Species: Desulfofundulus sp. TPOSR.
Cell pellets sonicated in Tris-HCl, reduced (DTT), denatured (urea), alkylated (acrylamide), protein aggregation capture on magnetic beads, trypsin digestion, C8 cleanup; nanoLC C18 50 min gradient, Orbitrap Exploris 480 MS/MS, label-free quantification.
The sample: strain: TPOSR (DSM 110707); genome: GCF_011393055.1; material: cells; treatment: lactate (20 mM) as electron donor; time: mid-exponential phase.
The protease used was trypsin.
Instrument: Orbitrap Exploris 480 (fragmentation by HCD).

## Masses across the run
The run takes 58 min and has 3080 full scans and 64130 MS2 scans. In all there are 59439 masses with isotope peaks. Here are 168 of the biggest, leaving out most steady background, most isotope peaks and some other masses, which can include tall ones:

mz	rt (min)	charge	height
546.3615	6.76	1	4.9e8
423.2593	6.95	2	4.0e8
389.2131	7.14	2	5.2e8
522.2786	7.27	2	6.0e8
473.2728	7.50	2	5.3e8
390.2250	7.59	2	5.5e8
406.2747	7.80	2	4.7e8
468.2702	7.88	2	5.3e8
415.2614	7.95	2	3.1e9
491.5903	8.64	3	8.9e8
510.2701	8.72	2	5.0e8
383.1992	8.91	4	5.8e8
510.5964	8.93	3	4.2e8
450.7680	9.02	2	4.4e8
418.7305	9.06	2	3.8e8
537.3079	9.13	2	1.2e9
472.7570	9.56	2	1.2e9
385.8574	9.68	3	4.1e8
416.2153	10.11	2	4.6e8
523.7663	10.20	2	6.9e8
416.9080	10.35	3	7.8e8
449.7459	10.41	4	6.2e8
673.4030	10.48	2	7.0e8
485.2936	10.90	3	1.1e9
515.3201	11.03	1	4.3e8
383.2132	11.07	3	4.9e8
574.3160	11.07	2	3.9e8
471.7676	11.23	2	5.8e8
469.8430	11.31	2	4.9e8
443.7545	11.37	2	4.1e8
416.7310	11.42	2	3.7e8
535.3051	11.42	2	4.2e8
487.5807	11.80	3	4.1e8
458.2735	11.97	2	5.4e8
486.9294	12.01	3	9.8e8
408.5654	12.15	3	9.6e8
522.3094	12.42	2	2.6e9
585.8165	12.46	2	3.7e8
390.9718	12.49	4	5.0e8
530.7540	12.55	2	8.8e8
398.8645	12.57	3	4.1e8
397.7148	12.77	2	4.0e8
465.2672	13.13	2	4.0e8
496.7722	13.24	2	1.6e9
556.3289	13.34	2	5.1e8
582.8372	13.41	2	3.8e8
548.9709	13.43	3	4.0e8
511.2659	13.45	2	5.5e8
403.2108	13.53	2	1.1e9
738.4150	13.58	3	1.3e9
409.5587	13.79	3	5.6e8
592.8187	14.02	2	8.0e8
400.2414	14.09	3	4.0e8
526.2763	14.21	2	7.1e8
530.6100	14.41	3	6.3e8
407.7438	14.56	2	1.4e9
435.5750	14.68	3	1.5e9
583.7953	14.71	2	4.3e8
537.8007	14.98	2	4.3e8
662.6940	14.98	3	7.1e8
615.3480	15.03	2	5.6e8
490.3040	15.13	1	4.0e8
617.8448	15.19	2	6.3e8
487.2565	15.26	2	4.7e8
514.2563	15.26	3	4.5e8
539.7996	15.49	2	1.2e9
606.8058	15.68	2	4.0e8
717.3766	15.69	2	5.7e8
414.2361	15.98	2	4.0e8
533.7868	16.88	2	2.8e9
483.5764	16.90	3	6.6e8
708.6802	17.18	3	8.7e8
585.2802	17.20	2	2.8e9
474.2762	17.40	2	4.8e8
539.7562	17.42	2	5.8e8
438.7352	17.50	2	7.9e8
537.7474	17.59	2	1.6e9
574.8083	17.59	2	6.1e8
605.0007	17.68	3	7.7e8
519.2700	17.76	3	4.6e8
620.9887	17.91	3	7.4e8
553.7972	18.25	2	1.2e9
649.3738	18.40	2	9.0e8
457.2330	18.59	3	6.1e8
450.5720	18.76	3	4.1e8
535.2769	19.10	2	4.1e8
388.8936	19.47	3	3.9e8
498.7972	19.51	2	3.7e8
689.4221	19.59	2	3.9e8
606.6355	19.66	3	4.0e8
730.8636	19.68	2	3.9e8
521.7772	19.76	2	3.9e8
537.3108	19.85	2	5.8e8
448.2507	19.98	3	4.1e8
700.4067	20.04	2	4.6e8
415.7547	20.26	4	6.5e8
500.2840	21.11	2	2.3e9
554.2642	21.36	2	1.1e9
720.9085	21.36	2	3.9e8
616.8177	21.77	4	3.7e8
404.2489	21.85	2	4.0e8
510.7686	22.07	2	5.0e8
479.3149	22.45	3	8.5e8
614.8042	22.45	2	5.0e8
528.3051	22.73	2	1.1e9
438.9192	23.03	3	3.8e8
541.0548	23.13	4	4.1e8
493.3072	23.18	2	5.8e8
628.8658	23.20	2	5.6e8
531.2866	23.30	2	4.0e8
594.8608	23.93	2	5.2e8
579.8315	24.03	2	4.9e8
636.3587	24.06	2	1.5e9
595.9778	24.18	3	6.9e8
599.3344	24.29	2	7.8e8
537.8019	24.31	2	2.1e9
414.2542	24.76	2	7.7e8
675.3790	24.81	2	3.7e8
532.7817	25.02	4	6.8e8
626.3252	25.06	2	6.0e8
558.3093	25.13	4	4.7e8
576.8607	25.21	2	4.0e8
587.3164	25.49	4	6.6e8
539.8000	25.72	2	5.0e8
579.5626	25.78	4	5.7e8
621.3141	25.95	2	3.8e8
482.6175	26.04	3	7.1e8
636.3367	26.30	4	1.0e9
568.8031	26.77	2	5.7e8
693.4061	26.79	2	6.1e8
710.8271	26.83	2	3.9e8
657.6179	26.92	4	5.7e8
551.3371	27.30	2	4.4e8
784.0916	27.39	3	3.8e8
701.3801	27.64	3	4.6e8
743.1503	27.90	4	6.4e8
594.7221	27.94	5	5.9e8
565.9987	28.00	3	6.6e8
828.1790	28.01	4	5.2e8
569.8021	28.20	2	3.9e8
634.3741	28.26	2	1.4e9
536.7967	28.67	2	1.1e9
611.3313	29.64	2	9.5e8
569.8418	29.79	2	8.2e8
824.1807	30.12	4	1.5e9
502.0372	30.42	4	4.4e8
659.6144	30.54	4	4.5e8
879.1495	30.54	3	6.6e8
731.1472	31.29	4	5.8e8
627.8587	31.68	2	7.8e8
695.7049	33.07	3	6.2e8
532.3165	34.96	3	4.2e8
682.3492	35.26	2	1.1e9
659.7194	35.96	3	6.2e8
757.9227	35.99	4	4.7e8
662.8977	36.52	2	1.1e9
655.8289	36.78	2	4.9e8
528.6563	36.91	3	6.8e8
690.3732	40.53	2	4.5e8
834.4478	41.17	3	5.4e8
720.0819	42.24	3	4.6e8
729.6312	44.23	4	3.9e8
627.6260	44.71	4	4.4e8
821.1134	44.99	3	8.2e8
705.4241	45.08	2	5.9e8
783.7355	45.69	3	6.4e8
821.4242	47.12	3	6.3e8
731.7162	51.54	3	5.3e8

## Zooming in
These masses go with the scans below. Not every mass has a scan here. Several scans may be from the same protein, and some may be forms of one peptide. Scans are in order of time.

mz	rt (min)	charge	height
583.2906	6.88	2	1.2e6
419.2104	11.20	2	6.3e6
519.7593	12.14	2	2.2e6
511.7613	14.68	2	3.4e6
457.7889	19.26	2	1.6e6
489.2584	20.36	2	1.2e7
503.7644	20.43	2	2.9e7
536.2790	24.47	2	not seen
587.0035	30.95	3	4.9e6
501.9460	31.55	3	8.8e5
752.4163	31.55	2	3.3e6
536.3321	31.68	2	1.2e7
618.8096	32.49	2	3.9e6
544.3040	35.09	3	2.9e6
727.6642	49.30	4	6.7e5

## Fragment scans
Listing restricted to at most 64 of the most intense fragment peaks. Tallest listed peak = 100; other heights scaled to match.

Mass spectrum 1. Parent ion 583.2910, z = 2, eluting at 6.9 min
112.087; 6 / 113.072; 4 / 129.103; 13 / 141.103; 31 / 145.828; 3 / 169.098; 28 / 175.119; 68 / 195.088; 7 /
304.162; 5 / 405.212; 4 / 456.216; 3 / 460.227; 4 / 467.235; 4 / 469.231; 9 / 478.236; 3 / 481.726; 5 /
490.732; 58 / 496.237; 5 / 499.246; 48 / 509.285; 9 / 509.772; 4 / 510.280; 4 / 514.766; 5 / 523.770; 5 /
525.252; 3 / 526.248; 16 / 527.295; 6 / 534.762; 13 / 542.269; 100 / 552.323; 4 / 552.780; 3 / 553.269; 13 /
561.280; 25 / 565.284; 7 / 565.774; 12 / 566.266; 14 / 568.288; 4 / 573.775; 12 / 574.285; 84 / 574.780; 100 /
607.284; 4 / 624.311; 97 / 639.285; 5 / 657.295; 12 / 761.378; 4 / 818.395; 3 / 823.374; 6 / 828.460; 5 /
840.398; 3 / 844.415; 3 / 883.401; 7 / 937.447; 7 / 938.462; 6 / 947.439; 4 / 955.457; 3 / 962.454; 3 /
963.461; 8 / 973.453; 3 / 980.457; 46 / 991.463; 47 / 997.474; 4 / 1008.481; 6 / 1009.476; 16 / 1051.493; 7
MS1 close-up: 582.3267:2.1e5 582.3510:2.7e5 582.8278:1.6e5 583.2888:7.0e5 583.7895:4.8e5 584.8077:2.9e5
Annotation:
- y1 +R, 175.119
- y2 +E, 304.162
- y3 +T, 405.212
- y4 +H, 542.269
- y5 +D, 657.295
- y8 +PSR, 997.474
- y8^2, 499.246
- y9^2 +A, 534.762
- b2 +PA, 169.098
- b5 +PSR, 509.285
- b6 +D, 624.311
- b7 +H, 761.378
- b9 +TE, 991.463
- b9^2, 496.237
- y5-H2O, 639.285
- y7-NH3, 883.401
- y8-NH3, 980.457
- y8-NH3^2, 490.732
- y9-NH3, 1051.493
- y9-NH3^2, 526.248
- b6-NH3, 607.284
- b8-H2O, 844.415
- b9-H2O, 973.453
- a2, 141.103
- a9, 963.461
- precursor-H2O^2, 574.285
- precursor-NH3^2, 574.780
- imm R-NH3, 112.087
Leading candidate: PAPSRDHTER
Confidence: firm
Protein: 3-phosphoshikimate 1-carboxyvinyltransferase (aroA, A0A1M6HH97, Desulfofundulus thermosubterraneus)

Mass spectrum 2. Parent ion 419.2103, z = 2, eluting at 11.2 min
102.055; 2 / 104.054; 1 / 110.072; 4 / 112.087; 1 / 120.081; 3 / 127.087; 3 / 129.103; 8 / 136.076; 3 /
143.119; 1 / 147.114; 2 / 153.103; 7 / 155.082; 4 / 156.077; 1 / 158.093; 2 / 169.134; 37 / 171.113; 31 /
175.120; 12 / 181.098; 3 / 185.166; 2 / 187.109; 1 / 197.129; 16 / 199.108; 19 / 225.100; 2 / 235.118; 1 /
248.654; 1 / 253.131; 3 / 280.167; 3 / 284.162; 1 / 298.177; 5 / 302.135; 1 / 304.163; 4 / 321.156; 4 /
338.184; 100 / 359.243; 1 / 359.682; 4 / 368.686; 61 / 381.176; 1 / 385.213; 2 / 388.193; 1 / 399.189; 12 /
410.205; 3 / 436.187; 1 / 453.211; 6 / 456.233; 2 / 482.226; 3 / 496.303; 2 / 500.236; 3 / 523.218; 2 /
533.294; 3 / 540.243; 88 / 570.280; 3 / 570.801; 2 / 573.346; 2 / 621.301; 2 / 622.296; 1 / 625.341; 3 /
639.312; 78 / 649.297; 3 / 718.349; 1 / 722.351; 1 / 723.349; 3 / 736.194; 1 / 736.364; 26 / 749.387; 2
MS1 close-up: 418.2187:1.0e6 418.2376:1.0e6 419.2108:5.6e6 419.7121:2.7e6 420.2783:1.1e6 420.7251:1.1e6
Annotation:
- y1 +R, 175.120
- y2 +Y, 338.184
- y3 +D, 453.211
- y4 +S, 540.243
- y5 +V, 639.312
- y6 +P, 736.364
- y6^2, 368.686
- b2 +TP, 199.108
- b3 +V, 298.177
- b4 +S, 385.213
- b5 +D, 500.236
- y1-NH3, 158.093
- y2-NH3, 321.156
- y3-NH3, 436.187
- y4-NH3, 523.218
- y5-H2O, 621.301
- y6-H2O, 718.349
- y6-H2O^2, 359.682
- b2-H2O, 181.098
- b3-H2O, 280.167
- b5-H2O, 482.226
- a2, 171.113
- precursor-H2O^2, 410.205
- internal-PV-CO, 169.134
- internal-VS, 187.109
- internal-PV, 197.129
- internal-PVS, 284.162
- internal-VSD, 302.135
- internal-PVSD, 399.189
- imm R-NH3, 112.087
- imm Y, 136.076
Leading candidate: TPVSDYR
Confidence: firm
Protein: DNA gyrase subunit A (gyrA, A0A1M6D0Y0, Desulfofundulus thermosubterraneus)

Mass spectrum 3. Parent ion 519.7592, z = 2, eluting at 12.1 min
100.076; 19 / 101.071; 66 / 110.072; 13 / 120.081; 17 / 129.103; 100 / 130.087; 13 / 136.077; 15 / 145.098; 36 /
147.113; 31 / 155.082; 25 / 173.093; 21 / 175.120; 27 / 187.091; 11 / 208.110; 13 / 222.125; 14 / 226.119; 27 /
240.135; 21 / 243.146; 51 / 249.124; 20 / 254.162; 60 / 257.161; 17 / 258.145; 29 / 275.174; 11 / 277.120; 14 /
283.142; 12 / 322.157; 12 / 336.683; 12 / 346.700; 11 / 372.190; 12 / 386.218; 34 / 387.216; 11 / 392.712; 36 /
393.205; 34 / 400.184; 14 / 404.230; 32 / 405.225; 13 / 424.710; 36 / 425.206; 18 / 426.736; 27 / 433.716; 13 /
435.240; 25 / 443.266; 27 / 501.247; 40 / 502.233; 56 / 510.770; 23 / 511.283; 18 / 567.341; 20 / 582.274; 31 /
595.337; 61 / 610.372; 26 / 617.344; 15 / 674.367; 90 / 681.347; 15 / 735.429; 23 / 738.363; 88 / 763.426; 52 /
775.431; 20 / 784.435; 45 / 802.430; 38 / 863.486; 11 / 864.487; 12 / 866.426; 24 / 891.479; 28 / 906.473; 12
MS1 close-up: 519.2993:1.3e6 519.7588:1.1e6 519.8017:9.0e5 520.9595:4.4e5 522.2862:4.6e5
Annotation:
- y1 +R, 175.120
- y2 +M(ox), 322.157
- y3 +L, 435.240
- y4 +M(ox), 582.274
- y5 +V, 681.347
- y6 +G, 738.363
- y7 +Q, 866.426
- y7^2, 433.716
- b2 +AT, 173.093
- y5-CH4SO, 617.344
- y6-CH4SO, 674.367
- y7-CH4SO, 802.430
- y7-NH3^2, 425.206
- b2-H2O, 155.082
- b3-H2O, 283.142
- a2, 145.098
- imm Q, 101.071
Leading candidate: ATQGVM(ox)LM(ox)R
Confidence: firm
Protein: DNA gyrase subunit A (gyrA, A0A1M6D0Y0, Desulfofundulus thermosubterraneus)

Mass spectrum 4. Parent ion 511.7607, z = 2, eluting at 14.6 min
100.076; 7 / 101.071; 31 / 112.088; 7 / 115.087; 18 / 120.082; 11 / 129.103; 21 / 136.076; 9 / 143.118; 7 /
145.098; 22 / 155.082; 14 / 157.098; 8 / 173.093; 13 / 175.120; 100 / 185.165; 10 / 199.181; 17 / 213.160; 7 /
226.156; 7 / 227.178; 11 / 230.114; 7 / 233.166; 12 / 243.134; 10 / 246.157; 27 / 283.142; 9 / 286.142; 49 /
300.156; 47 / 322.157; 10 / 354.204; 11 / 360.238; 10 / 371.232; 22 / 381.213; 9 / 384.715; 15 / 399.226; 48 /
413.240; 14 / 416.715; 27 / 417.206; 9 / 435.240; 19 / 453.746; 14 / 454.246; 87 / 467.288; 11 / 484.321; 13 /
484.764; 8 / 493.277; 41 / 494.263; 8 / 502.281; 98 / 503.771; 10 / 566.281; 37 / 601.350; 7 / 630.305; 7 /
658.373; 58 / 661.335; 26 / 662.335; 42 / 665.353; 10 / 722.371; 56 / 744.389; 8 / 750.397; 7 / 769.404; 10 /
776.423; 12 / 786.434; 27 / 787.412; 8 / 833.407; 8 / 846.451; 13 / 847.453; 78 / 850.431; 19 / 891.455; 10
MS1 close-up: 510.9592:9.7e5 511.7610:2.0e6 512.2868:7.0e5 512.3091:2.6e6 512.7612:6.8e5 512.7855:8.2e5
Compared with scan 3, the neutral mass is about 16.00 Da lighter. The peaks in common include that scan's b2, y1, y2 and y3. Moved by the same mass: that scan's y4 to 566.281, y5 to 665.353, y6 to 722.371, y7 to 850.431.
Annotation:
- y1 +R, 175.120
- y2 +M(ox), 322.157
- y3 +L, 435.240
- y4 +M, 566.281
- y5 +V, 665.353
- y6 +G, 722.371
- y7 +Q, 850.431
- b2 +AT, 173.093
- y4-CH4SO, 502.281
- y5-CH4SO, 601.350
- y6-CH4SO, 658.373
- y7-CH4SO, 786.434
- y7-NH3, 833.407
- y7-NH3^2, 417.206
- b2-H2O, 155.082
- b3-H2O, 283.142
- a2, 145.098
- imm Q, 101.071
- imm R-NH3, 112.088
Leading candidate: ATQGVMLM(ox)R
Confidence: firm
Protein: DNA gyrase subunit A (gyrA, A0A1M6D0Y0, Desulfofundulus thermosubterraneus)

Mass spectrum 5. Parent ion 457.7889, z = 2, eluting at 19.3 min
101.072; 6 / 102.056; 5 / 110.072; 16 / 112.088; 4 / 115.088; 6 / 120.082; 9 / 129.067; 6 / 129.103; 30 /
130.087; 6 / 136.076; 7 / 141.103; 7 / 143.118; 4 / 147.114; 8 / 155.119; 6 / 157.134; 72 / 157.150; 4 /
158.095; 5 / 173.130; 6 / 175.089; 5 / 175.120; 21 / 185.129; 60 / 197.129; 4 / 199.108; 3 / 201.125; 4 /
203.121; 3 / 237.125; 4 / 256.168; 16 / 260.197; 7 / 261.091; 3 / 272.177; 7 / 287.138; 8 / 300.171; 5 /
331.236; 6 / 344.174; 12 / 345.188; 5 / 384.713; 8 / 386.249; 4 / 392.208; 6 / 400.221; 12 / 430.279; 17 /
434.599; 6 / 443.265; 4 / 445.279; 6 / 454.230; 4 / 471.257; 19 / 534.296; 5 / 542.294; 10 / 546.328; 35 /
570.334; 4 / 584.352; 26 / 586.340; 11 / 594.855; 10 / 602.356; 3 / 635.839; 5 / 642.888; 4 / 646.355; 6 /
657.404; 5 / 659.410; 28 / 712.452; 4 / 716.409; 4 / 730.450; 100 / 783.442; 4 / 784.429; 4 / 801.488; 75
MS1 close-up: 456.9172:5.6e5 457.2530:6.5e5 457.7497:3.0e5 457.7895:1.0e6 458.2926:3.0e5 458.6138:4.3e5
Annotation:
- y1 +K, 147.114
- y2 +I, 260.197
- y3 +A, 331.236
- y4 +N, 445.279
- y5 +T, 546.328
- y6 +I, 659.410
- y7 +A, 730.450
- y8 +A, 801.488
- b2 +IA, 185.129
- b3 +A, 256.168
- b6 +ITN, 584.352
- y1-H2O, 129.103
- y1-NH3, 130.087
- a2, 157.134
- internal-TNA, 287.138
- internal-AITN, 400.221
Leading candidate: IAAITNAIK
Confidence: firm
Protein: Competence protein ComFB (SAMN02745219_00892, A0A1M6DF55, Desulfofundulus thermosubterraneus)

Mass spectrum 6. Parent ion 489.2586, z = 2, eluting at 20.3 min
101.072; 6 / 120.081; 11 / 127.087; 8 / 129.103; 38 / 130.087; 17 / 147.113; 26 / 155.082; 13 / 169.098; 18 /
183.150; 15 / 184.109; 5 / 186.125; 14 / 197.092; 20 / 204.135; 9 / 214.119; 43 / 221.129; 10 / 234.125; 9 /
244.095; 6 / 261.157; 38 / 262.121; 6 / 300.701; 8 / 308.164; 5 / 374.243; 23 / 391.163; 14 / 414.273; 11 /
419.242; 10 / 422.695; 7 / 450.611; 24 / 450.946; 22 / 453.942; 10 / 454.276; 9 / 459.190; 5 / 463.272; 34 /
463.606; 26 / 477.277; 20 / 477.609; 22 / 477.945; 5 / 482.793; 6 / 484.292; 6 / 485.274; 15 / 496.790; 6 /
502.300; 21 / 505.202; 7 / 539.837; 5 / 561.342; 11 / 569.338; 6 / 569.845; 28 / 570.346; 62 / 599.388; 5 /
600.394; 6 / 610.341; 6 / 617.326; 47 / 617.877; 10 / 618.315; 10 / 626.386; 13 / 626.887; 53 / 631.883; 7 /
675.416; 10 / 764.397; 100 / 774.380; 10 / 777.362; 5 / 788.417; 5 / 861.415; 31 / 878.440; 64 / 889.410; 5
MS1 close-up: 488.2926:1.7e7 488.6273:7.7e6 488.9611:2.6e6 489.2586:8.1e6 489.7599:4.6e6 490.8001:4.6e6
Annotation:
- y1 +K, 147.113
- y2 +G, 204.135
- y3 +G, 261.157
- y4 +I, 374.243
- y5 +Q, 502.300
- y6 +D, 617.326
- y7 +F, 764.397
- y8 +N, 878.440
- b2 +VN, 214.119
- b7, 774.380
- y1-H2O, 129.103
- y1-NH3, 130.087
- y5-NH3, 485.274
- y8-NH3, 861.415
- b2-NH3, 197.092
- b4-NH3, 459.190
- a2, 186.125
- internal-NF-CO, 234.125
- internal-DQ, 244.095
- internal-NF, 262.121
- internal-FDQ, 391.163
- imm Q, 101.072
- imm F, 120.081
Leading candidate: VNFDQIGGK
Confidence: firm
Protein: Competence protein ComFB (SAMN02745219_00892, A0A1M6DF55, Desulfofundulus thermosubterraneus)

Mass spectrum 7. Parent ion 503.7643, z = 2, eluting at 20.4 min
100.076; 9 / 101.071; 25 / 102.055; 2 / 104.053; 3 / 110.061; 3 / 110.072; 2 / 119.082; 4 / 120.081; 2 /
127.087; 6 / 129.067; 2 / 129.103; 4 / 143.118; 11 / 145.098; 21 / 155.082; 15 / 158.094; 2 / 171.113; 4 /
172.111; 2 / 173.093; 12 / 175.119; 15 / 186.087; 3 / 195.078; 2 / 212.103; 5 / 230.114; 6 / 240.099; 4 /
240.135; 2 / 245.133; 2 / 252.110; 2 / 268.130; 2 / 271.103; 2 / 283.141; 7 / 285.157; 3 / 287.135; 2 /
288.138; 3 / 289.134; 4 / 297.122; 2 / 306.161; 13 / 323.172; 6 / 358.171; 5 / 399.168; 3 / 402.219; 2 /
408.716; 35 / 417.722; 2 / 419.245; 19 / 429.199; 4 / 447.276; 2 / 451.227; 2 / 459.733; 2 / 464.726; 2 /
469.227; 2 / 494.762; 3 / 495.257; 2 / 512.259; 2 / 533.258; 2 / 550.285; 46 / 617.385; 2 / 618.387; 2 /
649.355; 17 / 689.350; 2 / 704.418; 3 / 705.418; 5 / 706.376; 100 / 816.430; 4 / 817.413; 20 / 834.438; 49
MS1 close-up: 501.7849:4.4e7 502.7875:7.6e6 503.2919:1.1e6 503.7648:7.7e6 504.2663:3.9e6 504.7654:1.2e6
Relative to scan 4, this peptide measures about 15.99 Da lighter. The peaks in common include that scan's b2 and y1. Shifted by that mass: that scan's y2 to 306.161, y3 to 419.245, y4 to 550.285, y5 to 649.355, y6 to 706.376.
Annotation:
- y1 +R, 175.119
- y2 +M, 306.161
- y3 +L, 419.245
- y4 +M, 550.285
- y5 +V, 649.355
- y6 +G, 706.376
- y7 +Q, 834.438
- y7^2, 417.722
- b2 +AT, 173.093
- b4 +QG, 358.171
- y1-NH3, 158.094
- y2-NH3, 289.134
- y3-NH3, 402.219
- y4-NH3, 533.258
- y6-NH3, 689.350
- y7-NH3, 817.413
- y8-NH3^2, 459.733
- b2-H2O, 155.082
- b3-H2O, 283.141
- a2, 145.098
- precursor-H2O^2, 494.762
- internal-QG, 186.087
- internal-TQ-H2O, 212.103
- internal-TQ, 230.114
- internal-ML, 245.133
- internal-QGV, 285.157
- internal-TQG, 287.135
- internal-GVM, 288.138
- imm Q, 101.071
- imm M, 104.053
Leading candidate: ATQGVMLMR
Confidence: firm
Protein: DNA gyrase subunit A (gyrA, A0A1M6D0Y0, Desulfofundulus thermosubterraneus)

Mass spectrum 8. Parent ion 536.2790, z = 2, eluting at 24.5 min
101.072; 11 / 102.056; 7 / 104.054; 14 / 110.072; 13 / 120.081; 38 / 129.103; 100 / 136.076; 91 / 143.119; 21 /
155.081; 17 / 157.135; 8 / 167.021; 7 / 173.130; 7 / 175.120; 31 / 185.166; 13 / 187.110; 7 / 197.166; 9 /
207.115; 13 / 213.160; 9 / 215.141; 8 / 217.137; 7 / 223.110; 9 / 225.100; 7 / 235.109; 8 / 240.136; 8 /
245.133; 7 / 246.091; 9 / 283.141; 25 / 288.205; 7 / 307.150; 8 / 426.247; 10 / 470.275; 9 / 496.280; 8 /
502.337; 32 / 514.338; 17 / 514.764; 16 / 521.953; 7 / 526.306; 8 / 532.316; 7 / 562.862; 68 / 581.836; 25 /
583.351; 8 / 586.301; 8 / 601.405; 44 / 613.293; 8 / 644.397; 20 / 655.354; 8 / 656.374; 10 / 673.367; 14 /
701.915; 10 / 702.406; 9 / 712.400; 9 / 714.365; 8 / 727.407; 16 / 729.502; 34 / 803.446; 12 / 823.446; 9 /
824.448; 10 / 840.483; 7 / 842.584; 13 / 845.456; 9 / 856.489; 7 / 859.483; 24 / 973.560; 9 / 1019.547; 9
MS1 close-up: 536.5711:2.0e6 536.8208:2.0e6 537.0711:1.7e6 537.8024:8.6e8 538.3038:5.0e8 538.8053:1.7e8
Annotation:
- y1 +R, 175.120
- y4 +TPP, 470.275
- y5 +I, 583.351
- y6 +E, 712.400
- imm E, 102.056
- imm M, 104.054
Leading candidate: MDLEITPPR
Confidence: fair
Protein: 3-phosphoshikimate 1-carboxyvinyltransferase (aroA, A0A1M6HH97, Desulfofundulus thermosubterraneus) (or a close relative), if the peptide is right
Likely also present: KIEKELDYPGQIKVTIIR, charge 4, m/z 536.57; its peaks: y2 288.205, y4 502.337, y5 601.405, y6 729.502, y7 842.584, b8 1019.547

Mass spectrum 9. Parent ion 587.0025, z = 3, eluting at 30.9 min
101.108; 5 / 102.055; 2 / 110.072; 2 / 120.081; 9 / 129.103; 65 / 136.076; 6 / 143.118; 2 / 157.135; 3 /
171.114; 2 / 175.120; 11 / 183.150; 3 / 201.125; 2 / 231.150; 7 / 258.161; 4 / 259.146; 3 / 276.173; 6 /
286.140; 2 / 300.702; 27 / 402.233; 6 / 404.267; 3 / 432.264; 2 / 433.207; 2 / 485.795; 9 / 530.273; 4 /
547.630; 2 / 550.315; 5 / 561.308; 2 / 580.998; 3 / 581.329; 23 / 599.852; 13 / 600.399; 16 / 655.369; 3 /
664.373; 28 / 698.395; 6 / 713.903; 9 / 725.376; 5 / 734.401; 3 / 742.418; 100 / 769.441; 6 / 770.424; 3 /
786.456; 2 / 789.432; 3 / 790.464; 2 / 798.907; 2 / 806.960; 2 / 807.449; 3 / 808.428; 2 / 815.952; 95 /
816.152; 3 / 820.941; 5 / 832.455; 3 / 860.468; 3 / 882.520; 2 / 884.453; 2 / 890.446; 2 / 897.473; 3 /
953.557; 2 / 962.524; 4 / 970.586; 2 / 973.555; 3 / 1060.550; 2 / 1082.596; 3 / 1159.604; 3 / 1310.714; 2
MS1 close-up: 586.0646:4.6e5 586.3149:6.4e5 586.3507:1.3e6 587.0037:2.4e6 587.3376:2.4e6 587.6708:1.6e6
Annotation:
- y1 +R, 175.120
- y5, 600.399
- y5^2, 300.702
- y7 +AD, 786.456
- y9 +AL, 970.586
- y9^2, 485.795
- y10^2 +E, 550.315
- y11^2 +V, 599.852
- y12^2 +E, 664.373
- y13^2 +V, 713.903
- y14^2 +G, 742.418
- y15^2 +F, 815.952
- b2 +KF, 276.173
- b4 +GV, 432.264
- b5 +E, 561.308
- b7 +VE, 789.432
- b8 +A, 860.468
- b9 +L, 973.555
- b11 +AD, 1159.604
- y6-NH3, 698.395
- y7-NH3, 769.441
- y8-NH3, 882.520
- y9-NH3, 953.557
- y10-NH3, 1082.596
- y12-NH3, 1310.714
- y12-H2O^2, 655.369
- y15-H2O^2, 806.960
- y15-NH3^2, 807.449
- b2-H2O, 258.161
- b2-NH3, 259.146
- b14-H2O^2, 734.401
- a1, 101.108
- a4, 404.267
- a8, 832.455
- precursor-H2O^3, 580.998
- precursor-NH3^3, 581.329
- internal-GL-CO, 143.118
- internal-GL, 171.114
- internal-GVE, 286.140
- imm E, 102.055
- imm F, 120.081
Leading candidate: KFGVEVEALADGLRVR
Confidence: firm
Protein: 3-phosphoshikimate 1-carboxyvinyltransferase (aroA, A0A1M6HH97, Desulfofundulus thermosubterraneus)

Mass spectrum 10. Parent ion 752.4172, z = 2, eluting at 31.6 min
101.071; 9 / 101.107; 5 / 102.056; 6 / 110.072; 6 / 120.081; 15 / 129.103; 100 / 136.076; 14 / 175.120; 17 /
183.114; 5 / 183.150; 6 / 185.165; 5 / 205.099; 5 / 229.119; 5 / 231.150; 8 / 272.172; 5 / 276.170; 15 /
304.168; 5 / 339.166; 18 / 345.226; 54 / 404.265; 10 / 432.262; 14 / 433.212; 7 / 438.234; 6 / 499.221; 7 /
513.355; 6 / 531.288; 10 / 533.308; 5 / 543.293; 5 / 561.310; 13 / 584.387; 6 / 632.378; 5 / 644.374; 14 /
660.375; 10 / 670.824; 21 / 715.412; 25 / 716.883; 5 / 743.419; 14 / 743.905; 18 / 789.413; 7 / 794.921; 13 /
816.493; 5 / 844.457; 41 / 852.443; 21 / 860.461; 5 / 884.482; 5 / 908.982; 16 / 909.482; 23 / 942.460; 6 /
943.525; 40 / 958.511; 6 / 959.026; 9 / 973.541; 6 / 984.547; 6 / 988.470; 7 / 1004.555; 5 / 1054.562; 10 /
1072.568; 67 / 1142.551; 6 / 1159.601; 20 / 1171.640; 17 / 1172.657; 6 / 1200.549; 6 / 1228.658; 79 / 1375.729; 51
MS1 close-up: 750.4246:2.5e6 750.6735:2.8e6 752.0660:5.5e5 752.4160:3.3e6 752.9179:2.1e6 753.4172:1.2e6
Compared with scan 9, this peptide measures about 255.17 Da lighter. Shared peaks include that scan's b2, b4, b5, b8, b9, b11 and y1. Moved by the same mass: that scan's y5 to 345.226 (y3 here), y7 to 531.288 (y5 here), y9 to 715.412 (y7 here).
Annotation:
- y1 +R, 175.120
- y3 +GL, 345.226
- y5 +AD, 531.288
- y6 +L, 644.374
- y7 +A, 715.412
- y8 +E, 844.457
- y9 +V, 943.525
- y10 +E, 1072.568
- y11 +V, 1171.640
- y12 +G, 1228.658
- y13 +F, 1375.729
- b2 +KF, 276.170
- b4 +GV, 432.262
- b5 +E, 561.310
- b6 +V, 660.375
- b7 +E, 789.413
- b8 +A, 860.461
- b9 +L, 973.541
- b11 +AD, 1159.601
- y10-H2O, 1054.562
- b5-H2O, 543.293
- a1, 101.107
- a4, 404.265
- a5, 533.308
- a6, 632.378
- precursor-NH3^2, 743.905
- internal-FG, 205.099
- internal-VE, 229.119
- internal-FGV, 304.168
- internal-FGVE, 433.212
- imm E, 102.056
- imm F, 120.081
Leading candidate: KFGVEVEALADGLR
Confidence: firm
Protein: 3-phosphoshikimate 1-carboxyvinyltransferase (aroA, A0A1M6HH97, Desulfofundulus thermosubterraneus)

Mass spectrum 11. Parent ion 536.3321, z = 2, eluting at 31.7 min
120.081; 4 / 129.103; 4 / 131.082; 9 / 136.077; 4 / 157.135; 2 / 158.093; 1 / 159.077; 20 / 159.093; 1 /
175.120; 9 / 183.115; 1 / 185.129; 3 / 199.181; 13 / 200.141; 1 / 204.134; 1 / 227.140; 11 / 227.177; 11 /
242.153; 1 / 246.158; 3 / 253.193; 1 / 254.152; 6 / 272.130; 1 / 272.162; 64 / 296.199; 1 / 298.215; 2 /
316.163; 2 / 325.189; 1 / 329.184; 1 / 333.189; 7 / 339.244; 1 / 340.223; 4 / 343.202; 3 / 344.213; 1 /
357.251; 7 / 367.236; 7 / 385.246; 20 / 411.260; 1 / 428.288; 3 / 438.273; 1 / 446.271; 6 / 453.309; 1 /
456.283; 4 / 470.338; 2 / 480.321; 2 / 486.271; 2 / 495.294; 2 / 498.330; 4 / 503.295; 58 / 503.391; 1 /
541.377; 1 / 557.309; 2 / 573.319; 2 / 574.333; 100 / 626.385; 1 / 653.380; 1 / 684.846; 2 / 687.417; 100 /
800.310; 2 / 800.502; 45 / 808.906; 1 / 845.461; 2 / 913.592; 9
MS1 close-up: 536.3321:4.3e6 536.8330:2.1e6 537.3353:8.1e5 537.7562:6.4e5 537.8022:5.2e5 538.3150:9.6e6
Annotation:
- y1 +R, 175.120
- y2 +A, 246.158
- y3 +S, 333.189
- y4 +L, 446.271
- y5 +G, 503.295
- y6 +A, 574.333
- y7 +L, 687.417
- y7^2, 344.213
- y8 +L, 800.502
- y9 +L, 913.592
- b2 +SA, 159.077
- b3 +L, 272.162
- b4 +L, 385.246
- b5 +L, 498.330
- b7 +AG, 626.385
- y1-NH3, 158.093
- y3-NH3, 316.163
- y5-NH3, 486.271
- y6-NH3, 557.309
- b3-H2O, 254.152
- b4-H2O, 367.236
- b5-H2O, 480.321
- a2, 131.082
- a4, 357.251
- a5, 470.338
- internal-AL-CO, 157.135
- internal-AL, 185.129
- internal-LL-CO, 199.181
- internal-LL, 227.177
- internal-LAG, 242.153
- internal-ALL, 298.215
- internal-AGLS, 329.184
Leading candidate: SALLLAGLSAR
Confidence: firm
Protein: 3-phosphoshikimate 1-carboxyvinyltransferase (aroA, A0A1M6HH97, Desulfofundulus thermosubterraneus)

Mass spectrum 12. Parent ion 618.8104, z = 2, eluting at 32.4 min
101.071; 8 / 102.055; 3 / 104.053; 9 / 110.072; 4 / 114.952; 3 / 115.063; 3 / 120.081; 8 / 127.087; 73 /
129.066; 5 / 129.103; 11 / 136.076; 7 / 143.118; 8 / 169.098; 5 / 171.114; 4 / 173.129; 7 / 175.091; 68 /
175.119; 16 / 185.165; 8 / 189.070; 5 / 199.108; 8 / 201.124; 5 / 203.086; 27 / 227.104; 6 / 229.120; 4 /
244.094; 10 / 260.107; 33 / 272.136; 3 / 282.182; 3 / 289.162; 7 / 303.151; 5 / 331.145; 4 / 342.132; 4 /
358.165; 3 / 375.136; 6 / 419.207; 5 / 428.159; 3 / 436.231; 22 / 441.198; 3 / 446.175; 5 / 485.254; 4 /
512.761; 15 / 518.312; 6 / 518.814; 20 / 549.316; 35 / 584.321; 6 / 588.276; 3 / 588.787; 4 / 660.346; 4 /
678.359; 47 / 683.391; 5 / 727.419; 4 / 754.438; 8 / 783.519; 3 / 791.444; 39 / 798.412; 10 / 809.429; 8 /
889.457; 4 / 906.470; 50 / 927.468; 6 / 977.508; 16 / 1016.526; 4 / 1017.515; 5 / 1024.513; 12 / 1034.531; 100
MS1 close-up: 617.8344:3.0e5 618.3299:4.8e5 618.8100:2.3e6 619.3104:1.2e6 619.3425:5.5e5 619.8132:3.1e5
Annotation:
- y1 +R, 175.119
- y2 +N, 289.162
- y3 +F, 436.231
- y4 +I, 549.316
- y5 +E, 678.359
- y6 +L, 791.444
- y7 +D, 906.470
- y8 +A, 977.508
- y9 +G, 1034.531
- b2 +AM, 203.086
- b3 +G, 260.107
- b4 +A, 331.145
- b5 +D, 446.175
- y2-NH3, 272.136
- y3-NH3, 419.207
- y5-H2O, 660.346
- y9-H2O, 1016.526
- b5-H2O, 428.159
- a2, 175.091
- a4, 303.151
- internal-GA-CO, 101.071
- internal-GA, 129.066
- internal-MG, 189.070
- internal-DL-CO, 201.124
- internal-DL, 229.120
- internal-GAD, 244.094
- internal-DLE, 358.165
- internal-MGAD, 375.136
- imm E, 102.055
- imm M, 104.053
- imm F, 120.081
Leading candidate: AMGADLEIFNR
Confidence: firm
Protein: 3-phosphoshikimate 1-carboxyvinyltransferase (aroA, A0A1M6HH97, Desulfofundulus thermosubterraneus)

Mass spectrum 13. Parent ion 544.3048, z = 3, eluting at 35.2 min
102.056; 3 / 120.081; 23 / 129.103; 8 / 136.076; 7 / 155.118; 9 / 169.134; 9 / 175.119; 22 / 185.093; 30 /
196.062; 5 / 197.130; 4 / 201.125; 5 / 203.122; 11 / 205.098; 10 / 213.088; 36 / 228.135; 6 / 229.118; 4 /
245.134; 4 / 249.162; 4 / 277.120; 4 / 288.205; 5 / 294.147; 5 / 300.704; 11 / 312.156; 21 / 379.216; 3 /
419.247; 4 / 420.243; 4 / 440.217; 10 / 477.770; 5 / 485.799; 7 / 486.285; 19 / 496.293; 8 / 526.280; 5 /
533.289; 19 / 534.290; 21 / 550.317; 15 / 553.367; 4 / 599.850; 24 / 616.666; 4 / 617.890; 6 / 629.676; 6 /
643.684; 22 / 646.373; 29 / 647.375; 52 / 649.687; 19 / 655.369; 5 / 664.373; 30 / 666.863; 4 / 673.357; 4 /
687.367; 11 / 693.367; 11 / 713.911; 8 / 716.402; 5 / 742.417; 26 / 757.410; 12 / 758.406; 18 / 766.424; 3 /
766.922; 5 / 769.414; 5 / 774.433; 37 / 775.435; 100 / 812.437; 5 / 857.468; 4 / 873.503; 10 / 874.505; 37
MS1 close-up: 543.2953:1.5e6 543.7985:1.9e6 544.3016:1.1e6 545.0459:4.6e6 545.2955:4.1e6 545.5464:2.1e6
Compared with scan 9, the neutral mass is about 128.09 Da lighter. The peaks in common include scan 9's y1, y5^2, y9^2, y10^2, y11^2, y12^2, y13^2 and y14^2.
Annotation:
- y1 +R, 175.119
- y5^2, 300.704
- y9^2, 485.799
- y10^2 +E, 550.317
- y11^2 +V, 599.850
- y12^2 +E, 664.373
- y13^2 +V, 713.911
- y14^2 +G, 742.417
- b2 +FG, 205.098
- y12-H2O^2, 655.369
- imm E, 102.056
- imm F, 120.081
Leading candidate: FGVEVEALADGLRVR
Confidence: firm
Protein: 3-phosphoshikimate 1-carboxyvinyltransferase (aroA, A0A1M6HH97, Desulfofundulus thermosubterraneus)

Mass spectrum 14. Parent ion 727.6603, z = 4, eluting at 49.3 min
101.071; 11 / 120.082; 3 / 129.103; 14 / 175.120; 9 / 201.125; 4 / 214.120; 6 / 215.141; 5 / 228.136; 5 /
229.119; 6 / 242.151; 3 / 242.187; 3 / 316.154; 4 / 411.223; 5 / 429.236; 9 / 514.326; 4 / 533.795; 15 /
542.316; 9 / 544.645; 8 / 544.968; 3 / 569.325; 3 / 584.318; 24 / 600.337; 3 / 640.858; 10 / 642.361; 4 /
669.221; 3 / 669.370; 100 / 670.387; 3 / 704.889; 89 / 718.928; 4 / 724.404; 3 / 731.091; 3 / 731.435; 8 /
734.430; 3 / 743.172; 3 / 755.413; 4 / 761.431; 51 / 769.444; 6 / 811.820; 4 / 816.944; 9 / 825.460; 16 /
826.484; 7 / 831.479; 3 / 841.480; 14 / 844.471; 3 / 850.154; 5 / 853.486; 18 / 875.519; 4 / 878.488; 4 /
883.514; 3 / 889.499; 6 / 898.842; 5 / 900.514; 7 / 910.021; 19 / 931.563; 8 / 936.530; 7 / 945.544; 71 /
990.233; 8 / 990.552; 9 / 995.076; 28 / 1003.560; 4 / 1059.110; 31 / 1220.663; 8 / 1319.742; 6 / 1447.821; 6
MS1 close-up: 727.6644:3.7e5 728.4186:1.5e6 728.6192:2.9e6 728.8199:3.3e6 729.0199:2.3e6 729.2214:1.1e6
Annotation:
- y1 +R, 175.120
- y7, 755.413
- y8 +K, 883.514
- y15^2, 769.444
- y17^2 +VI, 875.519
- y22^3, 731.091
- y26^3, 898.842
- b2 +VN, 214.120
- b25^3, 841.480
- y21-NH3^2, 1059.110
- imm Q, 101.071
- imm F, 120.082
Leading candidate: VNFDQIGGKAQVIAAITNAIKQVAANPR
Confidence: tentative
Protein: Competence protein ComFB (SAMN02745219_00892, A0A1M6DF55, Desulfofundulus thermosubterraneus), if the peptide is right

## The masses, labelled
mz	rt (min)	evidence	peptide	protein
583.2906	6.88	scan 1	PAPSRDHTER	aroA
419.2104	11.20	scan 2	TPVSDYR	gyrA
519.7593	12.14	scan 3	ATQGVM(ox)LM(ox)R	gyrA
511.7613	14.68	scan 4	ATQGVMLM(ox)R	gyrA
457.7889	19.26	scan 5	IAAITNAIK	Competence protein ComFB (A0A1M6DF55)
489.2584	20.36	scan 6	VNFDQIGGK	Competence protein ComFB (A0A1M6DF55)
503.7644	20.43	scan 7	ATQGVMLMR	gyrA
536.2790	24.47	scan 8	MDLEITPPR (uncertain)	aroA (or a close relative), if the peptide is right
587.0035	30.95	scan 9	KFGVEVEALADGLRVR	aroA
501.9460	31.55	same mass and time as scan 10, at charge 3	KFGVEVEALADGLR	aroA
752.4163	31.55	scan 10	KFGVEVEALADGLR	aroA
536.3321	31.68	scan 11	SALLLAGLSAR	aroA
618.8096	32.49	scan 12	AMGADLEIFNR	aroA
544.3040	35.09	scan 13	FGVEVEALADGLRVR	aroA
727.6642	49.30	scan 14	VNFDQIGGKAQVIAAITNAIKQVAANPR (only a guess)	Competence protein ComFB (A0A1M6DF55), if the peptide is right

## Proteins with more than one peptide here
- Scans 1, 9, 10, 11, 12 and 13: 6 peptides of 3-phosphoshikimate 1-carboxyvinyltransferase (aroA, A0A1M6HH97, Desulfofundulus thermosubterraneus). These scans cover residues 173-183, 191-200, 273-283 and 357-372 of its 430 residues. Scan 8 may belong here too.
- Scans 2, 3, 4 and 7: 2 peptides of DNA gyrase subunit A (gyrA, A0A1M6D0Y0, Desulfofundulus thermosubterraneus). These scans cover residues 722-728 and 784-792 of its 809 residues.
- Scans 5 and 6: 2 peptides of Competence protein ComFB (SAMN02745219_00892, A0A1M6DF55, Desulfofundulus thermosubterraneus). These scans cover residues 62-70 and 74-82 of its 95 residues. Scan 14 may belong here too.